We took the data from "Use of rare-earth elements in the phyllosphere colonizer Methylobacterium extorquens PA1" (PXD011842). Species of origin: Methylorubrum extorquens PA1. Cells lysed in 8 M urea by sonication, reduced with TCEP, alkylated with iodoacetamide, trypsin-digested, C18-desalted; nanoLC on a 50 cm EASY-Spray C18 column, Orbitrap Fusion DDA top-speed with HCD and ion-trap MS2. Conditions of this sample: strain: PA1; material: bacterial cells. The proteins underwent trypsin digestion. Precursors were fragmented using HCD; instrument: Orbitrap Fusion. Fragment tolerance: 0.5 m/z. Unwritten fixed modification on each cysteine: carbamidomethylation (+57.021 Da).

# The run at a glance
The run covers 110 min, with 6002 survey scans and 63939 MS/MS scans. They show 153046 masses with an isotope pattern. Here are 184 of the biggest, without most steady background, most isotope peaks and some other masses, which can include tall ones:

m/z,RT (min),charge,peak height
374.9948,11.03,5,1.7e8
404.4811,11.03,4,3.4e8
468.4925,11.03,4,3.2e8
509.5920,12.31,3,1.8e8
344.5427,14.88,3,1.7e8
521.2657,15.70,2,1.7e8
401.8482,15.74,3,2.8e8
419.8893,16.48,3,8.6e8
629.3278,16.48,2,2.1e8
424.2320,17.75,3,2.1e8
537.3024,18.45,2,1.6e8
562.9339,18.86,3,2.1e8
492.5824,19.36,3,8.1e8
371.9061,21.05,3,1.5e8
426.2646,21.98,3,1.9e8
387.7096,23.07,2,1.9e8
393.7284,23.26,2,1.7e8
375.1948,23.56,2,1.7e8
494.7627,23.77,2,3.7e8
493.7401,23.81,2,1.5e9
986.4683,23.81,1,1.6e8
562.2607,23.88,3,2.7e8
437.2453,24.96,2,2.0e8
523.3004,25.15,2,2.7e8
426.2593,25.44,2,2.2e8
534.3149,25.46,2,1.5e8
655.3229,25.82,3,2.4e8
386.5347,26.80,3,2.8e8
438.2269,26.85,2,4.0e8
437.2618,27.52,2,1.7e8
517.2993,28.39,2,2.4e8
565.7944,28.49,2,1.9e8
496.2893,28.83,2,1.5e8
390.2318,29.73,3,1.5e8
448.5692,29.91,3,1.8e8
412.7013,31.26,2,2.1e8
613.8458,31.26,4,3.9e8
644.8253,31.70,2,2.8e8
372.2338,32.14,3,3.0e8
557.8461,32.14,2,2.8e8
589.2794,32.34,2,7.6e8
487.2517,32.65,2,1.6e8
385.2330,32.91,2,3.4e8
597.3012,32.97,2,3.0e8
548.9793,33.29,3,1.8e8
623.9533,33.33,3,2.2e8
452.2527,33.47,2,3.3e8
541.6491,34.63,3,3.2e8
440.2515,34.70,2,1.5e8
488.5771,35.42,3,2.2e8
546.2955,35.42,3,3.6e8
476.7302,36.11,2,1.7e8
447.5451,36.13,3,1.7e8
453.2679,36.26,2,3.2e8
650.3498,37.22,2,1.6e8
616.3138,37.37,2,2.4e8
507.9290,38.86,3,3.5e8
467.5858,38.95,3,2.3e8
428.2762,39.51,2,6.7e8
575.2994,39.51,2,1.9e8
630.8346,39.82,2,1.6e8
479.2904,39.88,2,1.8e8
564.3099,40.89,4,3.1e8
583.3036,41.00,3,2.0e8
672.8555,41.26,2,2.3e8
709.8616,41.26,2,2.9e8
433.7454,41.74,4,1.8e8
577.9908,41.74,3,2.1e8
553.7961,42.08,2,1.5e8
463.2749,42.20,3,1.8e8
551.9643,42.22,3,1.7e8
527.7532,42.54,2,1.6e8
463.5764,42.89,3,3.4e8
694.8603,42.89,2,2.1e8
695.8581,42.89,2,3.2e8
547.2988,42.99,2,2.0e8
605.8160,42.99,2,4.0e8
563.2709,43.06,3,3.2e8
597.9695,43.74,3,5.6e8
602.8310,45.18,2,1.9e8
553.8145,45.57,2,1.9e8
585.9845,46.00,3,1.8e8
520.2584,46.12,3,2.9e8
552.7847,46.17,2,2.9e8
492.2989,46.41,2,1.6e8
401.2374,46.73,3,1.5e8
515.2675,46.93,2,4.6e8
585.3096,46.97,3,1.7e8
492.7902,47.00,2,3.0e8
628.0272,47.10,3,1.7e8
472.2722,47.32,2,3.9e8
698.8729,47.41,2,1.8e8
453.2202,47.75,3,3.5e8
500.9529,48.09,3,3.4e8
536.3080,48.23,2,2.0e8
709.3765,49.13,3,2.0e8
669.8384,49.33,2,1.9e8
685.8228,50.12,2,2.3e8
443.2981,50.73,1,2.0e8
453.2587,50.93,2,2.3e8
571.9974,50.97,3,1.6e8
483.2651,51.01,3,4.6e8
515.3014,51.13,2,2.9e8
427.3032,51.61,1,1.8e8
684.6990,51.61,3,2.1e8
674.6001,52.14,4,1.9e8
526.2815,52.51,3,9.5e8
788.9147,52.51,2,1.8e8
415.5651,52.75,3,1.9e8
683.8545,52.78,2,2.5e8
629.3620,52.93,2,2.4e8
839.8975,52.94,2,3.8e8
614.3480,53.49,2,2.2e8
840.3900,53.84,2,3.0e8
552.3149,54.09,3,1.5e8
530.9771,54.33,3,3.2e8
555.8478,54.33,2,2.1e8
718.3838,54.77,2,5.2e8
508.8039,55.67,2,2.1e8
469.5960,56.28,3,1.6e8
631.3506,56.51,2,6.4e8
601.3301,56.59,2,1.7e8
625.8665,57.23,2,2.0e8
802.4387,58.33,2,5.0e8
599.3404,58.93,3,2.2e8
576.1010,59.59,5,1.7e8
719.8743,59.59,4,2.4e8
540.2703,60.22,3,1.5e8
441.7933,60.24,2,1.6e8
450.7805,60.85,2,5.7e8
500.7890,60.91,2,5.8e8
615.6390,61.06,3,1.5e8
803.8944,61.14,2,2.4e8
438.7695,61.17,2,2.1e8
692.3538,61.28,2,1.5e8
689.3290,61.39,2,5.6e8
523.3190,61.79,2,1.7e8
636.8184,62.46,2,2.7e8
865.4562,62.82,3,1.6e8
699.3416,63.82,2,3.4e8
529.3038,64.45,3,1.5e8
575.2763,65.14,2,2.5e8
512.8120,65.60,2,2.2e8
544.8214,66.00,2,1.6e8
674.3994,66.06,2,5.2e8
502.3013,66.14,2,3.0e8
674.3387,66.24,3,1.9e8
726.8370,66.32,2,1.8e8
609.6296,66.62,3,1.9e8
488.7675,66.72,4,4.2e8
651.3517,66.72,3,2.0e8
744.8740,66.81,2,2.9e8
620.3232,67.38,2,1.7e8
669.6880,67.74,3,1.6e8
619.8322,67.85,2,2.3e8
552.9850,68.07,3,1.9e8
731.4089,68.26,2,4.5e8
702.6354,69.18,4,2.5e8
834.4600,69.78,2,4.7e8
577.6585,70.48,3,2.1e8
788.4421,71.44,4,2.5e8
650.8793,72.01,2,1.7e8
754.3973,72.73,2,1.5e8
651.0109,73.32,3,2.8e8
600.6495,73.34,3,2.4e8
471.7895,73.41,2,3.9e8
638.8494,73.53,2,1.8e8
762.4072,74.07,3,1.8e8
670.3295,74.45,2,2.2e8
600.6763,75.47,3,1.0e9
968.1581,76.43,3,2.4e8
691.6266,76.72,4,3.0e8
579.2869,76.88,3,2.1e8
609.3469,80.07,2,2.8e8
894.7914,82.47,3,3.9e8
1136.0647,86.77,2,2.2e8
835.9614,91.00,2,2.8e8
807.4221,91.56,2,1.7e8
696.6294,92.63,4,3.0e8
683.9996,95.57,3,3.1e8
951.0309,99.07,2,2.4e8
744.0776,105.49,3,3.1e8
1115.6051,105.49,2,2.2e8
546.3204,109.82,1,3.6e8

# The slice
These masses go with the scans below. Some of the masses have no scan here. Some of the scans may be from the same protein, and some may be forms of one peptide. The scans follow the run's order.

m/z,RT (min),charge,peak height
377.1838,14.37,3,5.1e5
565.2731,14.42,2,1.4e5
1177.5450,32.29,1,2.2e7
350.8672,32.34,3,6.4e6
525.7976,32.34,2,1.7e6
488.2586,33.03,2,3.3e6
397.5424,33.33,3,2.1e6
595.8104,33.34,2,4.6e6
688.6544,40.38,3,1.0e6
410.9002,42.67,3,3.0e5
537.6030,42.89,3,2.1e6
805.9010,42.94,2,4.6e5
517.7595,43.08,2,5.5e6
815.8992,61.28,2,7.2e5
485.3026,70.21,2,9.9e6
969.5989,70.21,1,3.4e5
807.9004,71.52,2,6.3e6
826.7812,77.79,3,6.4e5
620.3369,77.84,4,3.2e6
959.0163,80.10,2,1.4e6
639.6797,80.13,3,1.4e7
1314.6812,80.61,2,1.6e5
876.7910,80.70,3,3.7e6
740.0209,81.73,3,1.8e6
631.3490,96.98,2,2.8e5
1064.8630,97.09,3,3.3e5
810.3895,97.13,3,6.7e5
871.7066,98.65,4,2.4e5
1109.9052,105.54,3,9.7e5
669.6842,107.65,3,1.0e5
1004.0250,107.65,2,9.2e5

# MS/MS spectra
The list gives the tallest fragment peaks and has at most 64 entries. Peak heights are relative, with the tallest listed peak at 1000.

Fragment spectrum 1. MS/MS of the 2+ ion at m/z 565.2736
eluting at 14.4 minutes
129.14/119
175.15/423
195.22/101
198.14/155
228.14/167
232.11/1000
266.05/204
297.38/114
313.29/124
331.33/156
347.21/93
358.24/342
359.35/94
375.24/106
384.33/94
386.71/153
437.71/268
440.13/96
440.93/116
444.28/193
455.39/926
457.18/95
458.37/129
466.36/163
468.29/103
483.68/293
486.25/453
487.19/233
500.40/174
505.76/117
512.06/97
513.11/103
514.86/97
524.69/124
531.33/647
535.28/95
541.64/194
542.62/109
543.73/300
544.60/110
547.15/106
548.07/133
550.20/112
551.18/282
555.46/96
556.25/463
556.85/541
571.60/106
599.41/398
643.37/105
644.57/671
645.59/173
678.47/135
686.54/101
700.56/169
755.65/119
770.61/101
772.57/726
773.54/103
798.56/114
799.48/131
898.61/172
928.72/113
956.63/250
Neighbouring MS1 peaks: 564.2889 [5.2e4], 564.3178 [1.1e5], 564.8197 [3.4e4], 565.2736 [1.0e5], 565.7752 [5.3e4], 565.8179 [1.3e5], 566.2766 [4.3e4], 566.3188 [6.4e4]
Annotated peaks: {"y_1": 175.15, "y_2": 232.11, "y_3": 347.21, "b_3": 358.24, "b_3 13C": 359.35, "y_4": 444.28, "y_8(2+)": 455.39, "a_4": 458.37, "b_4-H2O": 468.29, "b_4": 486.25, "y_5": 531.33, "precursor-H2O(2+)": 556.25, "b_5": 599.41, "y_6": 644.57, "y_6 13C": 645.59, "b_6": 686.54, "y_7": 772.57, "y_7 13C": 773.54, "b_8": 898.61}
Candidate sequences:
- YGHQISPDGR	0.99
Protein: Putative Acylaminoacyl-peptidase (TK0001_0033, A0A2N9AH02, Methylorubrum extorquens)

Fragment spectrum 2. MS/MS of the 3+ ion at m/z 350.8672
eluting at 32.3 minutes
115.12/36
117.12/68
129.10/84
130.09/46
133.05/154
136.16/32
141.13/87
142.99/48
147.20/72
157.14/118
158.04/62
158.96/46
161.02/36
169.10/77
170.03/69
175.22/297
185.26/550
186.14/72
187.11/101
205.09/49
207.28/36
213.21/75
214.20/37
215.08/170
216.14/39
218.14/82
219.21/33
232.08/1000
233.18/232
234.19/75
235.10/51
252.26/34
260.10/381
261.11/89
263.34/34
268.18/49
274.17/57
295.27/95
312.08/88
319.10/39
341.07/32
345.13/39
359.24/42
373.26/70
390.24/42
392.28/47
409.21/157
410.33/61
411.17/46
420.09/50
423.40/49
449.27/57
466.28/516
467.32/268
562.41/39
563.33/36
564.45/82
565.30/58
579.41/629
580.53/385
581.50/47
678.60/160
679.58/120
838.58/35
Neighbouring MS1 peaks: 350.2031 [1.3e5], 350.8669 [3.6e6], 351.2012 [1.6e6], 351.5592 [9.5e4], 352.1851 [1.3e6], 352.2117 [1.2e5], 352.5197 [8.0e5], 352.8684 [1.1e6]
Annotated peaks: {"y_1": 175.22, "a_2": 185.26, "b_3(2+)": 187.11, "b_2": 213.21, "y_2-NH3": 295.27, "y_2": 312.08, "b_3": 373.26, "y_3-NH3": 392.28, "y_3": 409.21, "y_3 13C": 410.33, "y_4": 466.28, "y_5": 579.41, "y_6": 678.60, "y_7": 838.58}
Candidate sequences:
- LVCVLGPHR	0.99
Protein: Protein-L-isoaspartate O-methyltransferase (KEC54_26855, A0AAX3WEX1, Methylorubrum extorquens)

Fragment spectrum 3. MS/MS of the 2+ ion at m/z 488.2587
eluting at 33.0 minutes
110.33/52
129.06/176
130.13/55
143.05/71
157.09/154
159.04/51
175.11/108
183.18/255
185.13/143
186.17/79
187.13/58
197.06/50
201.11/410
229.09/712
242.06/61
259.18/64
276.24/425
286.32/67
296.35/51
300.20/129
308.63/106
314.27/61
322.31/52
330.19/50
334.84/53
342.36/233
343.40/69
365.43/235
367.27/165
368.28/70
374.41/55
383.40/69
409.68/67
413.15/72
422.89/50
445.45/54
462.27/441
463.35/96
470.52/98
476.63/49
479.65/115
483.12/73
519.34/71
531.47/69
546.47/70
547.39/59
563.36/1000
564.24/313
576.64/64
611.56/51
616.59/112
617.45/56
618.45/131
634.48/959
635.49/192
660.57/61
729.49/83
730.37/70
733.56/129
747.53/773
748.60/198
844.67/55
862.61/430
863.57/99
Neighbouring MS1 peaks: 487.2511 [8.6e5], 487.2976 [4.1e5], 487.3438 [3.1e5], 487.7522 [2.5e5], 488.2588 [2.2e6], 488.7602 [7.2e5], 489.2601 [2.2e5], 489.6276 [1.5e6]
Annotated peaks: {"y_1-H2O": 157.09, "y_1": 175.11, "a_2": 201.11, "b_2": 229.09, "y_2-NH3": 259.18, "y_2": 276.24, "a_3": 314.27, "b_3": 342.36, "y_7-H2O(2+)": 365.43, "y_7(2+)": 374.41, "y_4": 462.27, "y_4 13C": 463.35, "precursor-H2O(2+)": 479.65, "y_5": 563.36, "y_5 13C": 564.24, "y_6": 634.48, "y_6 13C": 635.49, "y_7-H2O": 729.49, "y_7": 747.53, "y_7 13C": 748.60, "y_8": 862.61, "y_8 13C": 863.57}
Candidate sequences:
- IDLATGETR	0.99
Protein: Putative Acylaminoacyl-peptidase (TK0001_0033, A0A2N9AH02, Methylorubrum extorquens)

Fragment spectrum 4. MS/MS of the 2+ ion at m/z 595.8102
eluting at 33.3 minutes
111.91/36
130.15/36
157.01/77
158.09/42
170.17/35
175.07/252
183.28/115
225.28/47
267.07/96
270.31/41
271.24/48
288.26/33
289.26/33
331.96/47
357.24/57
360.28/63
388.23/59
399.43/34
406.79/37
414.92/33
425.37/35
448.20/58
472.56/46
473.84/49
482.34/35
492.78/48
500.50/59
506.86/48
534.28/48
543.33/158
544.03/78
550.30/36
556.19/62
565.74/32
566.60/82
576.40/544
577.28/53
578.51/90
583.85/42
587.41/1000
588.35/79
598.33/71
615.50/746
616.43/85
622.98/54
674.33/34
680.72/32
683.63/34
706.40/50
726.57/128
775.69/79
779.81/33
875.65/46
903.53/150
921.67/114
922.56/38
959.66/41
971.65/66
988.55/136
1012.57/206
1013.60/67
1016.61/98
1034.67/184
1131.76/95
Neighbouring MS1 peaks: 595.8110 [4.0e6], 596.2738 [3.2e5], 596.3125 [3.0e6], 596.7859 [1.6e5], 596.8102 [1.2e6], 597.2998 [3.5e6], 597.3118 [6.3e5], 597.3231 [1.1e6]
Annotated peaks: {"y_1": 175.07, "y_2-NH3": 271.24, "y_2": 288.26, "y_3-NH3": 399.43, "b_4-H2O": 482.34, "b_4": 500.50, "y_4": 576.40, "y_4 13C": 577.28, "b_5-NH3": 598.33, "b_5": 615.50, "b_5 13C": 616.43, "y_5-NH3": 674.33, "b_7": 903.53, "y_7": 921.67, "y_7 13C": 922.56, "a_8": 988.55, "b_8": 1016.61, "y_8": 1034.67}
Candidate sequences:
- RLMVDCQLR	0.99
Protein: Protein-L-isoaspartate O-methyltransferase (KEC54_26855, A0AAX3WEX1, Methylorubrum extorquens)

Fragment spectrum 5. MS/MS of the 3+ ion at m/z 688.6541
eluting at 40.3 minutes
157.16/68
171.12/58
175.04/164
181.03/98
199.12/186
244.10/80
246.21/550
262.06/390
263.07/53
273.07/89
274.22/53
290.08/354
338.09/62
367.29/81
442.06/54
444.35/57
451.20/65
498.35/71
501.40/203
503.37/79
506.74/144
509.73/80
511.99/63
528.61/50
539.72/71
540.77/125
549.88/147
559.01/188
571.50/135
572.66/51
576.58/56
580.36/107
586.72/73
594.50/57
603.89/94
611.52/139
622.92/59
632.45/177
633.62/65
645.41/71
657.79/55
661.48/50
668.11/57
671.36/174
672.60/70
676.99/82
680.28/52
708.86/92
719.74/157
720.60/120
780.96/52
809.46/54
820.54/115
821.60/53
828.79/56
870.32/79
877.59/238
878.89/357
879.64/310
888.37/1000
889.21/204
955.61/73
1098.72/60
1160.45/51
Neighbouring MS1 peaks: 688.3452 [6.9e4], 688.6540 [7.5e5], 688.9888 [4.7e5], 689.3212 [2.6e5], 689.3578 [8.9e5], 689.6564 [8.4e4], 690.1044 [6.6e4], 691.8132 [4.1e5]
Annotated peaks: {"y_1-H2O": 157.16, "y_1": 175.04, "a_2": 262.06, "b_2": 290.08, "y_4": 501.40, "b_9-H2O(2+)": 549.88, "b_9(2+)": 559.01, "b_10(2+)": 594.50, "b_11(2+)": 622.92, "y_5": 632.45, "y_5 13C": 633.62, "y_7": 820.54, "y_7 13C": 821.60, "y_8": 877.59, "y_16(2+)": 888.37}
Candidate sequences:
- CEPLREDESAGTSMQVVR	0.50
- CEPIREDESAGTSMQVVR	0.50
Protein: Putative Acylaminoacyl-peptidase (TK0001_0033, A0A2N9AH02, Methylorubrum extorquens)

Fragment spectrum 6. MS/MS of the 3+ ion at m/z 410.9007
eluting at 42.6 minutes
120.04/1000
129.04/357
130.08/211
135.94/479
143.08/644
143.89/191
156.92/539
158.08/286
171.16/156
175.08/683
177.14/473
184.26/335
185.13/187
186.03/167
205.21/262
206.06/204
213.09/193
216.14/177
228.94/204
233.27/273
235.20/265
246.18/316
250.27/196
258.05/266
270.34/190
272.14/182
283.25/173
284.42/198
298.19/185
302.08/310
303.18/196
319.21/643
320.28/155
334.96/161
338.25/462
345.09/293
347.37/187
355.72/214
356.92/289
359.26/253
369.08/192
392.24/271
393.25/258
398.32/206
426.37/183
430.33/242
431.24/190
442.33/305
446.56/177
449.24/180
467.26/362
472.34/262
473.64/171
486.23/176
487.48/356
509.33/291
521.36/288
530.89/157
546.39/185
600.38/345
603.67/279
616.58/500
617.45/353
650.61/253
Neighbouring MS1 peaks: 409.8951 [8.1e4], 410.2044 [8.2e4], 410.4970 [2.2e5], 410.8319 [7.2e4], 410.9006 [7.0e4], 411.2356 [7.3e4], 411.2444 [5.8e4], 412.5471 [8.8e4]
Annotated peaks: {"imm(F)": 120.04, "a_2": 171.16, "y_1": 175.08, "y_2": 246.18, "y_6(2+)": 302.08, "y_3": 347.37, "y_7(2+)": 359.26}
Candidate sequences:
- VVAPFDGVVTAR	0.70
Protein: Efflux transporter periplasmic adaptor subunit (BK022_01140, A0A1S1P592, Methylorubrum extorquens), if the peptide is right

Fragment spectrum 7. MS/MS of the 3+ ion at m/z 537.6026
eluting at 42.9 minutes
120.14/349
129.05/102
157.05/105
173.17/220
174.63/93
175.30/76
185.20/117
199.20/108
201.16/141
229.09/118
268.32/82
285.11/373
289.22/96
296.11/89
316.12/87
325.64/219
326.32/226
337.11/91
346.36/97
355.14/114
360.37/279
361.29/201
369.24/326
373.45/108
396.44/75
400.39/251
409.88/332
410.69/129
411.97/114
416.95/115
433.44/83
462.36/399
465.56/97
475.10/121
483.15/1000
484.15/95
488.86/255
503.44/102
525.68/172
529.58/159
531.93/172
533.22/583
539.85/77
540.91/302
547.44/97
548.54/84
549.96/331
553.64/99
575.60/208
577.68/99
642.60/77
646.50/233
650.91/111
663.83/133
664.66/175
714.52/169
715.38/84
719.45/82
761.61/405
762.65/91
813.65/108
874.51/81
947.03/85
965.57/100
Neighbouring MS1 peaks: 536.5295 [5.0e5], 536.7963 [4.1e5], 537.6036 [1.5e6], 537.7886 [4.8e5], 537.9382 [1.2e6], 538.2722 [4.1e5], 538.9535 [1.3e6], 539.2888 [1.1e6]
Annotated peaks: {"imm(F)": 120.14, "y_1": 175.30, "b_2": 285.11, "b_6(2+)": 369.24, "b_3": 400.39, "b_7-H2O(2+)": 416.95, "y_4": 462.36, "b_8(2+)": 483.15, "y_13(3+)": 488.86, "precursor-H2O(3+)": 531.93, "y_5": 533.22, "b_9(2+)": 539.85, "y_10(2+)": 549.96, "b_10(2+)": 575.60, "y_6": 646.50, "y_12(2+)": 663.83, "y_7": 761.61, "y_7 13C": 762.65, "y_8": 874.51, "b_8": 965.57}
Candidate sequences:
- FHDLHSIDLATGER	0.99
Protein: Putative Acylaminoacyl-peptidase (TK0001_0033, A0A2N9AH02, Methylorubrum extorquens)

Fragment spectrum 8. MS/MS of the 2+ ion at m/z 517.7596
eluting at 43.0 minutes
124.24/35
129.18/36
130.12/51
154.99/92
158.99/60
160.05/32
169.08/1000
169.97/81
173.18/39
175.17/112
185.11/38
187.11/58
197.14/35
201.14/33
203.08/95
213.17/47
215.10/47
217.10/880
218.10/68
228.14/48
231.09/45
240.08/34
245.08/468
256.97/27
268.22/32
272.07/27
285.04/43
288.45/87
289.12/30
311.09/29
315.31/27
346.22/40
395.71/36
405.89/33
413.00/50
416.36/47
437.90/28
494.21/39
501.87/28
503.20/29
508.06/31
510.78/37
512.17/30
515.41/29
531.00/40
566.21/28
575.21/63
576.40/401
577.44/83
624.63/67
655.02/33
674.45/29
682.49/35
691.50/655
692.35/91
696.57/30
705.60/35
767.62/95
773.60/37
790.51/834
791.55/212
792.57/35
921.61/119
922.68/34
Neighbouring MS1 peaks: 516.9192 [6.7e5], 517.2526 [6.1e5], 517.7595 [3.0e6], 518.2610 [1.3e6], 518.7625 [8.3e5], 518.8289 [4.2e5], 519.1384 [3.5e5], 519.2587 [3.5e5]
Against scan 4, this peptide measures about 156.10 Da lighter. Recurring here: scan 4's y_1, y_2, y_4 and y_7.
Annotated peaks: {"y_1": 175.17, "a_2": 217.10, "b_2": 245.08, "y_2": 288.45, "y_3": 416.36, "y_4": 576.40, "y_4 13C": 577.44, "y_5-NH3": 674.45, "y_5": 691.50, "y_5 13C": 692.35, "y_6": 790.51, "y_6 13C": 791.55, "y_7": 921.61, "y_7 13C": 922.68}
Candidate sequences:
- LMVDCQLR	0.99
Protein: Protein-L-isoaspartate O-methyltransferase (KEC54_26855, A0AAX3WEX1, Methylorubrum extorquens)

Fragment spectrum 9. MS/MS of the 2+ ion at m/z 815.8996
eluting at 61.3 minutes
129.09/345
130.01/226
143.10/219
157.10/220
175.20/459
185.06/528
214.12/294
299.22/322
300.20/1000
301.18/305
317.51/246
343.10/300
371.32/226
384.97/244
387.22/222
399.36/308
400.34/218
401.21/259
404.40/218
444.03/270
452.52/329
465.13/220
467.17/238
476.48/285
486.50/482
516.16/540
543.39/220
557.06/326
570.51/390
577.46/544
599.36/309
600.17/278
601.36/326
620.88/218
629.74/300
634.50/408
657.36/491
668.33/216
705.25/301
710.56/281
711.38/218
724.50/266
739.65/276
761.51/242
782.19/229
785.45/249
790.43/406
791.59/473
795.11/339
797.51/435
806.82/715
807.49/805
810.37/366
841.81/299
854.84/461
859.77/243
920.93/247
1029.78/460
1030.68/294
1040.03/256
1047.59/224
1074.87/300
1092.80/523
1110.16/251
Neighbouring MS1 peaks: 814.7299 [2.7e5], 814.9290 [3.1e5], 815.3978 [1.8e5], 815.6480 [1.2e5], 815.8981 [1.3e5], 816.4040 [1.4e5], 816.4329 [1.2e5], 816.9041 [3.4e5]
Annotated peaks: {"a_2 or y_1-H2O": 157.10, "y_1": 175.20, "b_2": 185.06, "b_3": 300.20, "a_4": 371.32, "b_4": 399.36, "y_5": 577.46, "y_6": 634.50, "y_7": 797.51, "precursor-H2O(2+)": 806.82}
Candidate sequences:
- ALDVGTGYGYGAAM[Oxidation]LR	0.99
Protein: Protein-L-isoaspartate O-methyltransferase (KEC54_26855, A0AAX3WEX1, Methylorubrum extorquens)

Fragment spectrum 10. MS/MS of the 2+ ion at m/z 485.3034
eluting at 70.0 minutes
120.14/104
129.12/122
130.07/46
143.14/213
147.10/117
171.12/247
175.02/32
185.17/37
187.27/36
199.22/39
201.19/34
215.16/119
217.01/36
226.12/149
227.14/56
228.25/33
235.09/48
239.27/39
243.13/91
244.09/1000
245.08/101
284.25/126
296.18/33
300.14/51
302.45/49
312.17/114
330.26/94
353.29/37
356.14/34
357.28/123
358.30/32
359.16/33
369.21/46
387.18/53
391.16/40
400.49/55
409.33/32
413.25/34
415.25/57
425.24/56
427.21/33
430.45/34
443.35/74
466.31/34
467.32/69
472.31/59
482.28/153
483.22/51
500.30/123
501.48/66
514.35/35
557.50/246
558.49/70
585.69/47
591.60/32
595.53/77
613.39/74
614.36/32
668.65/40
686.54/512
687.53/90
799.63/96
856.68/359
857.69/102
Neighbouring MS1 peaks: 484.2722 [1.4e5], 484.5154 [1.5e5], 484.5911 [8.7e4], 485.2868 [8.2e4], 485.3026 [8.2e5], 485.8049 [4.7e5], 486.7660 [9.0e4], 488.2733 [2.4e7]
Annotated peaks: {"y_1-H2O": 129.12, "a_2": 143.14, "y_1": 147.10, "b_2": 171.12, "y_2-H2O": 226.12, "y_2": 244.09, "b_3": 284.25, "y_3": 357.28, "y_3 13C": 358.30, "b_4": 413.25, "a_5": 472.31, "b_5-H2O": 482.28, "b_5-H2O 13C": 483.22, "b_5": 500.30, "y_5": 557.50, "y_5 13C": 558.49, "b_6": 613.39, "b_6 13C": 614.36, "y_6": 686.54, "y_6 13C": 687.53, "y_7": 799.63, "y_8": 856.68, "y_8 13C": 857.69}
Candidate sequences:
- LGIESIIPK	0.99
Protein: Energy-dependent translational throttle protein EttA (ettA, A0A1S1P0Y7, Methylorubrum extorquens)

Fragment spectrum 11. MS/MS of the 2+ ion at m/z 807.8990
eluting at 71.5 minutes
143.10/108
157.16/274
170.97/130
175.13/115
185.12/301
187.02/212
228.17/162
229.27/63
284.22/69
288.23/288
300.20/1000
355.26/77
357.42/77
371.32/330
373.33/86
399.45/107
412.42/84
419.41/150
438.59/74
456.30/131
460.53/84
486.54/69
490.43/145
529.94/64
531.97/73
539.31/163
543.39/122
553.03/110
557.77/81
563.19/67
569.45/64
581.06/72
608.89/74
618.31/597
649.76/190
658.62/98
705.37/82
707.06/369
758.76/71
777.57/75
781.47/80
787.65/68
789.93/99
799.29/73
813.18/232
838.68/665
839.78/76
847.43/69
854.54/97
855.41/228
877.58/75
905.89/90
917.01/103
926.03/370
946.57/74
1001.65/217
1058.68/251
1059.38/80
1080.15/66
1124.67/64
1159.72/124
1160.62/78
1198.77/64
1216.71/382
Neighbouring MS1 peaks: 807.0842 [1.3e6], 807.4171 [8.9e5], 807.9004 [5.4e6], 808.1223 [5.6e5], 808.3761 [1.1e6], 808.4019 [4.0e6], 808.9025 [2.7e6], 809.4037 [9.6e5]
Compared with scan 9, this peptide measures about 16.00 Da lighter. Shared peaks include that scan's b_2, b_3, b_4 and y_1. Shifted by that mass: scan 9's y_6 to 618.31, y_7 to 781.47.
Annotated peaks: {"a_2 or y_1-H2O": 157.16, "y_1": 175.13, "b_2": 185.12, "y_2": 288.23, "b_3": 300.20, "a_4": 371.32, "b_4": 399.45, "y_3": 419.41, "b_5": 456.30, "y_4": 490.43, "y_10(2+)": 529.94, "b_6-H2O": 539.31, "y_5-H2O": 543.39, "y_12(2+)": 608.89, "y_6": 618.31, "y_13(2+)": 658.62, "y_14-H2O(2+)": 707.06, "b_8": 777.57, "y_7": 781.47, "y_8": 838.68, "y_8 13C": 839.78, "y_9": 1001.65, "y_10": 1058.68, "y_11": 1159.72, "y_11 13C": 1160.62, "y_12-H2O": 1198.77, "y_12": 1216.71}
Candidate sequences:
- ALDVGTGYGYGAAMLR	0.99
Protein: Protein-L-isoaspartate O-methyltransferase (KEC54_26855, A0AAX3WEX1, Methylorubrum extorquens)

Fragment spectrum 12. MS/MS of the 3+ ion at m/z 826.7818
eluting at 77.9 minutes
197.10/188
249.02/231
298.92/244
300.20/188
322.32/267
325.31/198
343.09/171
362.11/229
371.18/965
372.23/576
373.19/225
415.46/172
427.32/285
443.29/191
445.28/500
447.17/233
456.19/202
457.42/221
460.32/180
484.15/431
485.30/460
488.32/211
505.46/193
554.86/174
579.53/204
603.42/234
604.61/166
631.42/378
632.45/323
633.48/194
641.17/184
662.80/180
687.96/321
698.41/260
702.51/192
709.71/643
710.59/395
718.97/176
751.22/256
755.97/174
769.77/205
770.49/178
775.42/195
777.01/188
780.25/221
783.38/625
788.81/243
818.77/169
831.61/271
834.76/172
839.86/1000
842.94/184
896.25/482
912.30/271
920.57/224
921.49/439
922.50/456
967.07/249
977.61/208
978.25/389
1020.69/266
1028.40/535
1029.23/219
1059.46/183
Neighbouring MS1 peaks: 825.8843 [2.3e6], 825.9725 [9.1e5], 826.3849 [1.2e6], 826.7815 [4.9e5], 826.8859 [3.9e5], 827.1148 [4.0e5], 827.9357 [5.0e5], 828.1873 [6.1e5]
Annotated peaks: {"b_4": 325.31, "y_4": 457.42, "y_11(2+)": 603.42, "y_13(2+)": 709.71, "y_19(3+)": 718.97, "y_20(3+)": 751.22, "y_14(2+) or b_8-H2O": 783.38, "y_15(2+)": 839.86, "y_16(2+)": 896.25, "y_17(2+)": 977.61, "y_18(2+)": 1028.40}
Candidate sequences:
- GGIPVTYLLFPDEGHGLVRPANR	0.90
Protein: Putative Acylaminoacyl-peptidase (TK0001_0033, A0A2N9AH02, Methylorubrum extorquens)

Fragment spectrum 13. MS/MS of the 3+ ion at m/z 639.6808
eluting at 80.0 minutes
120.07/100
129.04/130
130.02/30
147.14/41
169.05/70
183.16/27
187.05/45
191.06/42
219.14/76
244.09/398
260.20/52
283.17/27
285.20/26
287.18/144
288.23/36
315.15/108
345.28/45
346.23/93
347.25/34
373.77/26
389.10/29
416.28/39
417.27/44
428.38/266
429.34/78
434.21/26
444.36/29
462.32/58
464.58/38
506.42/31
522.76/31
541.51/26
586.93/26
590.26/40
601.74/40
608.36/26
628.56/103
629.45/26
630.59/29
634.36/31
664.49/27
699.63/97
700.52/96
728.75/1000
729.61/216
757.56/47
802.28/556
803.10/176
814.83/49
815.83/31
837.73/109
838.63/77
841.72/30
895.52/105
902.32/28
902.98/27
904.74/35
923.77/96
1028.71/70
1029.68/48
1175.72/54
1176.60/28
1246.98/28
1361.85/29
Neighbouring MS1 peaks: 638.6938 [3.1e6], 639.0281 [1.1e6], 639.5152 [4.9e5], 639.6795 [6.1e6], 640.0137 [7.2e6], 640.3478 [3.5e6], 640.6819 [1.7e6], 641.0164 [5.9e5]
Annotated peaks: {"imm(F)": 120.07, "b_2": 129.04, "y_1": 147.14, "b_3": 244.09, "y_2": 260.20, "a_4": 287.18, "b_4": 315.15, "b_8(2+)": 373.77, "y_4": 428.38, "y_4 13C": 429.34, "b_5": 462.32, "y_5": 541.51, "b_7": 590.26, "y_6": 628.56, "y_6 13C": 629.45, "y_12(2+)": 664.49, "y_7": 699.63, "y_14(2+)": 728.75, "y_15(2+)": 802.28, "y_16(2+)": 837.73, "y_18(2+)": 923.77}
Candidate sequences:
- AGDAFGARPLFDASLPALK	0.99
Protein: Protein-L-isoaspartate O-methyltransferase (KEC54_26855, A0AAX3WEX1, Methylorubrum extorquens)

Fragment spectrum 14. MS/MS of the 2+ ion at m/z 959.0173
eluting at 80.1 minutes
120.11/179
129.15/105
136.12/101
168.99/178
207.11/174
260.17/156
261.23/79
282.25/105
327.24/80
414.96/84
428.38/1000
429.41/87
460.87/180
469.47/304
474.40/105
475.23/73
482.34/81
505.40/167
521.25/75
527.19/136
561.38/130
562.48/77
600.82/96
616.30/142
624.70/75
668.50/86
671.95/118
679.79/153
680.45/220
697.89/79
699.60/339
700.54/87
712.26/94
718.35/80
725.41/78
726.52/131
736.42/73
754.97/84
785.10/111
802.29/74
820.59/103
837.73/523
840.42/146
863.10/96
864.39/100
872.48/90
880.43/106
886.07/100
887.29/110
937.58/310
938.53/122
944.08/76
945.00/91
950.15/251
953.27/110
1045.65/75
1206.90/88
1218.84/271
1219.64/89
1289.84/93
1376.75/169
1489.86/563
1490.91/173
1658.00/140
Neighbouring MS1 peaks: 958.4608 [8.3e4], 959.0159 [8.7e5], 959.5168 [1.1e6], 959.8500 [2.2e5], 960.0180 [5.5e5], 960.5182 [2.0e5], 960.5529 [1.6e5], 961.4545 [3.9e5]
The same neutral mass as scan 13, at another charge and at about the same time. Recurring here: scan 13's b_2, y_2, y_4, y_7, y_15(2+) and y_16(2+).
Annotated peaks: {"imm(F)": 120.11, "b_2": 129.15, "y_2": 260.17, "y_4": 428.38, "y_4 13C": 429.41, "y_7": 699.60, "y_7 13C": 700.54, "a_8": 718.35, "b_15-H2O(2+)": 736.42, "y_15(2+)": 802.29, "y_16(2+)": 837.73, "b_18(2+) or y_17-H2O(2+)": 886.07, "precursor-H2O(2+)": 950.15, "b_12": 1218.84, "b_13": 1289.84, "b_14": 1376.75, "b_15": 1489.86, "b_15 13C": 1490.91, "b_17": 1658.00}
Candidate sequences:
- AGDAFGARPLFDASLPALK	0.98
Protein: Protein-L-isoaspartate O-methyltransferase (KEC54_26855, A0AAX3WEX1, Methylorubrum extorquens)

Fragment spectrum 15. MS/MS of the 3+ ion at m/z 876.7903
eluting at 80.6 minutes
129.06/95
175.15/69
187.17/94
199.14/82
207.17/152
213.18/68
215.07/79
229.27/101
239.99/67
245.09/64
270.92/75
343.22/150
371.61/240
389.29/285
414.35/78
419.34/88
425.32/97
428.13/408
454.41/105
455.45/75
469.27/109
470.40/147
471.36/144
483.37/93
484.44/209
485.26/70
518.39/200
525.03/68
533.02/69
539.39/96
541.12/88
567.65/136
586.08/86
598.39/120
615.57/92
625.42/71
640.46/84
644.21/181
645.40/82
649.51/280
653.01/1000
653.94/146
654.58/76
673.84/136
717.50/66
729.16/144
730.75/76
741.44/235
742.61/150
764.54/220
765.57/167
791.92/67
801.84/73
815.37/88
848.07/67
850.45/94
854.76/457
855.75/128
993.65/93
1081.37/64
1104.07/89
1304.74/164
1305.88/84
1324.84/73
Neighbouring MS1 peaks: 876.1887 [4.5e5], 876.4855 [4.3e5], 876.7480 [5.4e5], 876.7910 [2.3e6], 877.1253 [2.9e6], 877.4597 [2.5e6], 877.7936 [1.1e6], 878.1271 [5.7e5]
Annotated peaks: {"y_1": 175.15, "a_2": 187.17, "b_2": 215.07, "b_5(2+)": 229.27, "b_3": 343.22, "b_8(2+)": 371.61, "y_3": 389.29, "b_9(2+)": 428.13, "b_10(2+)": 484.44, "y_4": 518.39, "b_11(2+)": 541.12, "b_12(2+)": 598.39, "b_7-NH3": 625.42, "y_5": 649.51, "y_11(2+)": 653.01, "y_12(2+)": 717.50, "b_8": 741.44, "y_6": 764.54, "b_9": 854.76, "b_9 13C": 855.75, "y_11": 1304.74, "y_11 13C": 1305.88, "b_13": 1324.84}
Candidate sequences:
- TLKGGANVLLLDEPTNDLDMETLR	0.99
Protein: Energy-dependent translational throttle protein EttA (ettA, A0A1S1P0Y7, Methylorubrum extorquens)

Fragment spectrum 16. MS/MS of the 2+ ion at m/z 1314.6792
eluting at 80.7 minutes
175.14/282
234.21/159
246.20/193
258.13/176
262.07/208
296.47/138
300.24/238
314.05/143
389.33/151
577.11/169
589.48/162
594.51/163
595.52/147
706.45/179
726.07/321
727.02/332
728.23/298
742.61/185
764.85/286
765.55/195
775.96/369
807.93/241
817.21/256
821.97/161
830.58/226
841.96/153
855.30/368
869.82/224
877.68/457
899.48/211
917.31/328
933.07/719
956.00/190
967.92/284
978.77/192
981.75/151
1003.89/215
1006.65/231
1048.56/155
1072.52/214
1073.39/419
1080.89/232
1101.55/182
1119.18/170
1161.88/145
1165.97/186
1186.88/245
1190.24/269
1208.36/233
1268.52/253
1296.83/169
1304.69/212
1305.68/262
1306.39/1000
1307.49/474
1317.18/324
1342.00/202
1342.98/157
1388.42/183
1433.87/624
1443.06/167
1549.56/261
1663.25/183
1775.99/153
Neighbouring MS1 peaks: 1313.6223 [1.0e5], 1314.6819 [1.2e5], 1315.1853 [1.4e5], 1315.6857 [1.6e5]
Same neutral mass as scan 15, in a different charge state and at about the same time. Recurring here: that scan's y_1, y_3 and y_11.
Annotated peaks: {"y_1": 175.14, "y_3": 389.33, "y_7": 877.68, "b_18(2+)": 933.07, "b_10": 967.92, "b_11": 1080.89, "y_11": 1304.69, "precursor-H2O(2+)": 1305.68, "y_12": 1433.87}
Candidate sequences:
- TLKGGANVLLLDEPTNDLDMETLR	0.90
Protein: Energy-dependent translational throttle protein EttA (ettA, A0A1S1P0Y7, Methylorubrum extorquens)

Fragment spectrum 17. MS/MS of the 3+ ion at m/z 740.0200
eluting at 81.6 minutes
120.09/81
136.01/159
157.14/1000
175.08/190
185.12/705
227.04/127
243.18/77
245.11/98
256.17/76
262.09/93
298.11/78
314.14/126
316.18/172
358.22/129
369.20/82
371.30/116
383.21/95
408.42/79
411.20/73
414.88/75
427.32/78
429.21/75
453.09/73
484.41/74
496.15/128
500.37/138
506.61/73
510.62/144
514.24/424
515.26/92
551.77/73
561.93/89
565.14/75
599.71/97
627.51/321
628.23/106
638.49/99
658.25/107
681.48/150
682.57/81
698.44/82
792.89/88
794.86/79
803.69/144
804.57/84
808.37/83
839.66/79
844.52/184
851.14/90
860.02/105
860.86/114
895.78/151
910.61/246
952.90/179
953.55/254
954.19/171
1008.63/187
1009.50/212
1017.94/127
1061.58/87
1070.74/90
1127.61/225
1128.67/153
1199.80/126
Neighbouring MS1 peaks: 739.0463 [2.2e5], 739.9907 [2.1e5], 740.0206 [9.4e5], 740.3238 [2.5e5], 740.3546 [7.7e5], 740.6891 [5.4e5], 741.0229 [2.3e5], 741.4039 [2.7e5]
Annotated peaks: {"imm(Y)": 136.01, "a_2 or y_1-H2O": 157.14, "y_1": 175.08, "b_2": 185.12, "b_3": 314.14, "b_4-H2O": 411.20, "y_3": 427.32, "b_4": 429.21, "b_5": 500.37, "y_4": 514.24, "y_4 13C": 515.26, "y_11(2+)": 599.71, "y_5": 627.51, "y_12(2+) or b_13-H2O(2+)": 681.48, "y_14(2+)": 803.69, "y_7": 839.66, "y_15-H2O(2+)": 851.14, "y_15(2+)": 860.02, "y_16(2+)": 895.78, "y_8": 910.61, "y_17(2+)": 952.90, "y_18-H2O(2+)": 1008.63, "y_18(2+)": 1017.94, "y_9": 1070.74, "y_10": 1127.61, "y_10 13C": 1128.67}
Candidate sequences:
- ALEDALEDYAGCAVIISHDR	0.99
Protein: Energy-dependent translational throttle protein EttA (ettA, A0A1S1P0Y7, Methylorubrum extorquens)

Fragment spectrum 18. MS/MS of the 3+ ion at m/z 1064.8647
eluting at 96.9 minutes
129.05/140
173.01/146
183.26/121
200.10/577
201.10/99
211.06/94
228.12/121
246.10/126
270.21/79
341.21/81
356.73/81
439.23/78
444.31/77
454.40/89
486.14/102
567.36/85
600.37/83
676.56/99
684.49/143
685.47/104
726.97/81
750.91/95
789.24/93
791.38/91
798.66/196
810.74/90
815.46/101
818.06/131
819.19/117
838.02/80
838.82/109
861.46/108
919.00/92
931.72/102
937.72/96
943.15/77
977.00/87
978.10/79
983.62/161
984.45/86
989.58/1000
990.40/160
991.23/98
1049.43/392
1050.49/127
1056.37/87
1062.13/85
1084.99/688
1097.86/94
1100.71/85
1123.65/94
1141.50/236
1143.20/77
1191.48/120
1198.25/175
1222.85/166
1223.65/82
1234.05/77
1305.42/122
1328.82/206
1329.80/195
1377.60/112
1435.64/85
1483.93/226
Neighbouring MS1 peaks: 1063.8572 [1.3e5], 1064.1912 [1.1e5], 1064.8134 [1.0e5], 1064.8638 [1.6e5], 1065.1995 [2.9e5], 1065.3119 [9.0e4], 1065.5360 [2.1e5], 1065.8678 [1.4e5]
Annotated peaks: {"a_2": 200.10, "b_2": 228.12, "y_2": 246.10, "b_6-NH3": 567.36, "y_6": 684.49, "y_16(2+)": 943.15, "y_27(3+)": 989.58, "y_18(2+)": 1049.43, "y_19(2+)": 1084.99, "y_20(2+)": 1141.50, "y_23(2+)": 1305.42, "y_11": 1328.82, "y_11 13C": 1329.80, "y_25(2+)": 1377.60}
Candidate sequences:
- NLPDGSSQLIAPDGANWKPWLTFPPEDAR	0.90
Protein: Putative Acylaminoacyl-peptidase (TK0001_0033, A0A2N9AH02, Methylorubrum extorquens)

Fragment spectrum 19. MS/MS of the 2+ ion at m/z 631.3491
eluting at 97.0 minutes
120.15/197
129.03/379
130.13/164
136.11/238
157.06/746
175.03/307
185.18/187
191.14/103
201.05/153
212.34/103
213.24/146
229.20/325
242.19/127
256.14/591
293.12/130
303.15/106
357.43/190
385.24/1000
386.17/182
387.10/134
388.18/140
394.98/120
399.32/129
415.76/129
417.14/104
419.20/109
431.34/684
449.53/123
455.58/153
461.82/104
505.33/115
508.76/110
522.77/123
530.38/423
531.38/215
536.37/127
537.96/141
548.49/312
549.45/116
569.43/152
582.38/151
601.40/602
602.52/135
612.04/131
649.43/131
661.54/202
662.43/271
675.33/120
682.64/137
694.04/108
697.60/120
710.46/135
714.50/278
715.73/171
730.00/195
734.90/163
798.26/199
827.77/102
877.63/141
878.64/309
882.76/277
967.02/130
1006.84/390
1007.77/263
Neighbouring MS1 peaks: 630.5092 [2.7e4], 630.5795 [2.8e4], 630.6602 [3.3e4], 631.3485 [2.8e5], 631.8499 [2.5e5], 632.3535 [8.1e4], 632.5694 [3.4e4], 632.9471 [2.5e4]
Annotated peaks: no assignments
Candidate sequences: no confident match

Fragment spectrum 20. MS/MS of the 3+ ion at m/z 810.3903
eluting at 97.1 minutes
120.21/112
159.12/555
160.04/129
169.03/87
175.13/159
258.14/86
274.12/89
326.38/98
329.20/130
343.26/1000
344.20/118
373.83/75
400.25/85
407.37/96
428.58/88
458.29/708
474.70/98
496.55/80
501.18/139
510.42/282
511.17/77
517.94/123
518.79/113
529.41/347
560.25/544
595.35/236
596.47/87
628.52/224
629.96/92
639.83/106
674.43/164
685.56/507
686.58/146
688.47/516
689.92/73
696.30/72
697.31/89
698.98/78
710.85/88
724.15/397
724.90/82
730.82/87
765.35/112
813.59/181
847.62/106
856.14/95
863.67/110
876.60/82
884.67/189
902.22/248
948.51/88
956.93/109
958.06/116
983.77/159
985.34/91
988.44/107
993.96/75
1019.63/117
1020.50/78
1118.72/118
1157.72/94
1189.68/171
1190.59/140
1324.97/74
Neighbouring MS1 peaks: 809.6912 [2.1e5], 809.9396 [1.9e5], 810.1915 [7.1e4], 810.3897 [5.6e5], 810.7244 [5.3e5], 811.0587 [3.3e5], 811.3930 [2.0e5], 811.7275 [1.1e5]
Annotated peaks: {"imm(W)": 159.12, "y_1": 175.13, "y_3-NH3": 326.38, "y_3": 343.26, "b_6(2+)": 373.83, "y_8(2+)": 407.37, "y_4": 458.29, "b_9(2+)": 510.42, "y_5": 529.41, "b_11(2+)": 595.35, "y_6": 628.52, "y_7": 685.56, "y_7 13C": 686.58, "b_12(2+)": 688.47, "b_13(2+)": 724.15, "y_8": 813.59, "y_9": 884.67, "b_8": 948.51, "y_19(2+)": 956.93, "y_10": 983.77, "b_9": 1019.63, "b_9 13C": 1020.50, "b_10": 1118.72, "b_11": 1189.68, "b_11 13C": 1190.59}
Candidate sequences:
- RMDDDLSDAVAWAVAQGVADPAR	0.99
Protein: Putative Acylaminoacyl-peptidase (TK0001_0033, A0A2N9AH02, Methylorubrum extorquens)

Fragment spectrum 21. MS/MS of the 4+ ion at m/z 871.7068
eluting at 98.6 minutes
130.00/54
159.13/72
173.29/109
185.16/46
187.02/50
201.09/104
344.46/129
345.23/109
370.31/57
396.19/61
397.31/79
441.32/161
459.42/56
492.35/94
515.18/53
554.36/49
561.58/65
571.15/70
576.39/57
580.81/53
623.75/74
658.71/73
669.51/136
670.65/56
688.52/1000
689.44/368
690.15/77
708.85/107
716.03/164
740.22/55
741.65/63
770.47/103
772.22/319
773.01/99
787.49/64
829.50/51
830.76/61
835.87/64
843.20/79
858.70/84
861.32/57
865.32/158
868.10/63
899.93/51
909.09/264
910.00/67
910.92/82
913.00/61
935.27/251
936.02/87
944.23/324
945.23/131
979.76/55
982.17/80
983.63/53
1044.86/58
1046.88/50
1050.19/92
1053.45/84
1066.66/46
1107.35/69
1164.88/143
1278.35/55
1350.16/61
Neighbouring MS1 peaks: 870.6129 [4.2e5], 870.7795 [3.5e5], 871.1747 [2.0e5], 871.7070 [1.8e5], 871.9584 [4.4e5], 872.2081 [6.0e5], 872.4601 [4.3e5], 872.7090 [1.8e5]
Annotated peaks: {"imm(W)": 159.13, "b_8(2+)": 459.42, "y_4": 492.35, "b_12(2+)": 658.71, "y_6": 688.52, "y_6 13C": 689.44, "y_7-NH3": 770.47, "b_14(2+)": 772.22, "y_7": 787.49, "y_8": 858.70, "b_15(2+)": 865.32, "b_17-H2O(2+)": 935.27, "b_17(2+)": 944.23, "b_18-H2O(2+)": 983.63, "y_29(3+)": 1053.45, "b_23(2+)": 1278.35}
Candidate sequences:
- RLGWVAPHEGVLNIWSAPIDDLDAAVPVTTDR	0.90
Protein: Putative Acylaminoacyl-peptidase (TK0001_0033, A0A2N9AH02, Methylorubrum extorquens)

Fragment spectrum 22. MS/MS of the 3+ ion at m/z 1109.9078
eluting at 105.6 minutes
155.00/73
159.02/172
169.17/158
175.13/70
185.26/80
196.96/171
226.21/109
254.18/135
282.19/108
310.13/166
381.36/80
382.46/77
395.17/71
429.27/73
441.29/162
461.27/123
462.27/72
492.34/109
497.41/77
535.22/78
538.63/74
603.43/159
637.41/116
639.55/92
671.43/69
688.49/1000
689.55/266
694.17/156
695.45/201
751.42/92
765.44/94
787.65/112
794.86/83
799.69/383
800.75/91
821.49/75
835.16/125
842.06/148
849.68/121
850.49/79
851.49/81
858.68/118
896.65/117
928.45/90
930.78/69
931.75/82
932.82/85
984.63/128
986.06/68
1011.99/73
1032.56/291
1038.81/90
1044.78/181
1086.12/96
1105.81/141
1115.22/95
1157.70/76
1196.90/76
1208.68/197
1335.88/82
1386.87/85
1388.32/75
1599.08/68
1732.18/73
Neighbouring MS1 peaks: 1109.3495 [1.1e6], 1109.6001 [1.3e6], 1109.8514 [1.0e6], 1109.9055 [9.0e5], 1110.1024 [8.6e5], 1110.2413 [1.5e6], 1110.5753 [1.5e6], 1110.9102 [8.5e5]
Relative to scan 21, the neutral mass is about 156.10 Da lighter. The peaks in common include scan 21's y_4, y_6, y_7 and y_8. Moved by the same mass, divided by the ion's charge: scan 21's b_8(2+) to 381.36 (b_7(2+) here), b_14(2+) to 694.17 (b_13(2+) here).
Annotated peaks: {"imm(W)": 159.02, "y_1": 175.13, "b_7(2+)": 381.36, "y_4": 492.34, "y_6-NH3": 671.43, "y_6": 688.49, "y_6 13C": 689.55, "b_13(2+)": 694.17, "y_7": 787.65, "y_15(2+)": 799.69, "b_15-H2O(2+)": 821.49, "y_16(2+)": 835.16, "y_8": 858.68, "y_10": 1044.78, "b_20(2+)": 1086.12, "y_11": 1157.70, "b_13": 1386.87, "y_30-H2O(2+)": 1599.08}
Candidate sequences:
- LGWVAPHEGVLNIWSAPIDDLDAAVPVTTDR	0.90
Protein: Putative Acylaminoacyl-peptidase (TK0001_0033, A0A2N9AH02, Methylorubrum extorquens)

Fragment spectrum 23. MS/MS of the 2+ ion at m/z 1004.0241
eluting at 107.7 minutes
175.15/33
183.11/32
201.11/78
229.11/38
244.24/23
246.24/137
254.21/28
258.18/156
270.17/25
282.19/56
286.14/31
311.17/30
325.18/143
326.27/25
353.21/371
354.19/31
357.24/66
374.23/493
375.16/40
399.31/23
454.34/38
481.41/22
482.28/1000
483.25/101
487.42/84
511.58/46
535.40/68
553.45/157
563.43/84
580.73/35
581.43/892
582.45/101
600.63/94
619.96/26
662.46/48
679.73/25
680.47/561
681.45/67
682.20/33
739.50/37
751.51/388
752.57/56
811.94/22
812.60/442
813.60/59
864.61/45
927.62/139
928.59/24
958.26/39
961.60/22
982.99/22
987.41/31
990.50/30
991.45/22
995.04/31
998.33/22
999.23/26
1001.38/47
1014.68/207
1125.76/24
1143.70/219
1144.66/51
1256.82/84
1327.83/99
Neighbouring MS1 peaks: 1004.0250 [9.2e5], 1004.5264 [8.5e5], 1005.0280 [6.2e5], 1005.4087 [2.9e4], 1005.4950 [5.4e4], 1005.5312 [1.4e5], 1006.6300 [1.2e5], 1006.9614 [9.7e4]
Annotated peaks: {"y_1": 175.15, "y_2": 246.24, "a_3": 254.21, "b_3": 282.19, "a_4": 325.18, "b_4": 353.21, "b_4 13C": 354.19, "y_4-NH3": 357.24, "y_4": 374.23, "y_4 13C": 375.16, "a_5": 454.34, "b_5": 482.28, "b_5 13C": 483.25, "y_5": 487.42, "a_6": 553.45, "b_6-H2O": 563.43, "b_6": 581.43, "y_6": 600.63, "b_7-H2O": 662.46, "b_7": 680.47, "b_7 13C": 681.45, "b_8": 751.51, "b_8 13C": 752.57, "y_8": 812.60, "y_8 13C": 813.60, "b_9": 864.61, "y_9": 927.62, "y_9 13C": 928.59, "y_10": 1014.68, "y_11-H2O": 1125.76, "y_11": 1143.70, "y_11 13C": 1144.66, "y_12": 1256.82, "y_13": 1327.83}
Candidate sequences:
- [Gln->pyro-Glu]-QLGAEVVALESDPDLIGAAR	0.99
Protein: Protein-L-isoaspartate O-methyltransferase (KEC54_26855, A0AAX3WEX1, Methylorubrum extorquens)

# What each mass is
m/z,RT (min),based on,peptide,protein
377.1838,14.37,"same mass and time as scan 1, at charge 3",YGHQISPDGR,Putative Acylaminoacyl-peptidase (A0A2N9AH02)
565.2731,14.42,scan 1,YGHQISPDGR,Putative Acylaminoacyl-peptidase (A0A2N9AH02)
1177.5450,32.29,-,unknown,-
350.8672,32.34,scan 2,LVCVLGPHR,Protein-L-isoaspartate O-methyltransferase (A0AAX3WEX1)
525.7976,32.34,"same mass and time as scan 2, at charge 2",LVCVLGPHR,Protein-L-isoaspartate O-methyltransferase (A0AAX3WEX1)
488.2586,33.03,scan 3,IDLATGETR,Putative Acylaminoacyl-peptidase (A0A2N9AH02)
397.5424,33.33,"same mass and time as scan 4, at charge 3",RLMVDCQLR,Protein-L-isoaspartate O-methyltransferase (A0AAX3WEX1)
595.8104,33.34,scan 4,RLMVDCQLR,Protein-L-isoaspartate O-methyltransferase (A0AAX3WEX1)
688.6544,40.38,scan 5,CEPLREDESAGTSMQVVR (I or L uncertain),Putative Acylaminoacyl-peptidase (A0A2N9AH02)
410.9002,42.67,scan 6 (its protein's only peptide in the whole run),VVAPFDGVVTAR (uncertain),"Efflux transporter periplasmic adaptor subunit (A0A1S1P592), if the peptide is right (rests on one peptide)"
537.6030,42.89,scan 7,FHDLHSIDLATGER,Putative Acylaminoacyl-peptidase (A0A2N9AH02)
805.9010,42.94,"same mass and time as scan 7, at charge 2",FHDLHSIDLATGER,Putative Acylaminoacyl-peptidase (A0A2N9AH02)
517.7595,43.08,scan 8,LMVDCQLR,Protein-L-isoaspartate O-methyltransferase (A0AAX3WEX1)
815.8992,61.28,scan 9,ALDVGTGYGYGAAM[Oxidation]LR,Protein-L-isoaspartate O-methyltransferase (A0AAX3WEX1)
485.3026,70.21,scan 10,LGIESIIPK,ettA
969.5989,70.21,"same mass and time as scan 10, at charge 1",LGIESIIPK,ettA
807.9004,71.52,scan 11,ALDVGTGYGYGAAMLR,Protein-L-isoaspartate O-methyltransferase (A0AAX3WEX1)
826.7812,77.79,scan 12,GGIPVTYLLFPDEGHGLVRPANR,Putative Acylaminoacyl-peptidase (A0A2N9AH02)
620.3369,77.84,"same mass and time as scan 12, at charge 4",GGIPVTYLLFPDEGHGLVRPANR,Putative Acylaminoacyl-peptidase (A0A2N9AH02)
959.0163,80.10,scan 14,AGDAFGARPLFDASLPALK,Protein-L-isoaspartate O-methyltransferase (A0AAX3WEX1)
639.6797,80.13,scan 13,AGDAFGARPLFDASLPALK,Protein-L-isoaspartate O-methyltransferase (A0AAX3WEX1)
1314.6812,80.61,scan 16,TLKGGANVLLLDEPTNDLDMETLR,ettA
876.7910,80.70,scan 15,TLKGGANVLLLDEPTNDLDMETLR,ettA
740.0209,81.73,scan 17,ALEDALEDYAGCAVIISHDR,ettA
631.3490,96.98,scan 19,unknown,-
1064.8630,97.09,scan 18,NLPDGSSQLIAPDGANWKPWLTFPPEDAR,Putative Acylaminoacyl-peptidase (A0A2N9AH02)
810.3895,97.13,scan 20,RMDDDLSDAVAWAVAQGVADPAR,Putative Acylaminoacyl-peptidase (A0A2N9AH02)
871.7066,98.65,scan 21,RLGWVAPHEGVLNIWSAPIDDLDAAVPVTTDR,Putative Acylaminoacyl-peptidase (A0A2N9AH02)
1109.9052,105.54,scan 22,LGWVAPHEGVLNIWSAPIDDLDAAVPVTTDR,Putative Acylaminoacyl-peptidase (A0A2N9AH02)
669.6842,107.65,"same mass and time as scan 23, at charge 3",[Gln->pyro-Glu]-QLGAEVVALESDPDLIGAAR,Protein-L-isoaspartate O-methyltransferase (A0AAX3WEX1)
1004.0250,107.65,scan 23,[Gln->pyro-Glu]-QLGAEVVALESDPDLIGAAR,Protein-L-isoaspartate O-methyltransferase (A0AAX3WEX1)

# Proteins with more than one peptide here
- Scans 1, 3, 5, 7, 12, 18, 20, 21 and 22: 9 peptides of Putative Acylaminoacyl-peptidase (TK0001_0033, A0A2N9AH02, Methylorubrum extorquens). These scans cover residues 17-58, 133-146, 172-200, 230-238, 432-454, 566-588 and 607-624 of its 626 residues.
- Scans 2, 4, 8, 9, 11, 13, 14 and 23: 6 peptides of Protein-L-isoaspartate O-methyltransferase (KEC54_26855, A0AAX3WEX1, Methylorubrum extorquens). These scans cover residues 9-17, 86-121, 170-178 and 188-206 of its 216 residues.
- Scans 10, 15, 16 and 17: 3 peptides of Energy-dependent translational throttle protein EttA (ettA, A0A1S1P0Y7, Methylorubrum extorquens). These scans cover residues 453-496 and 533-541 of its 550 residues.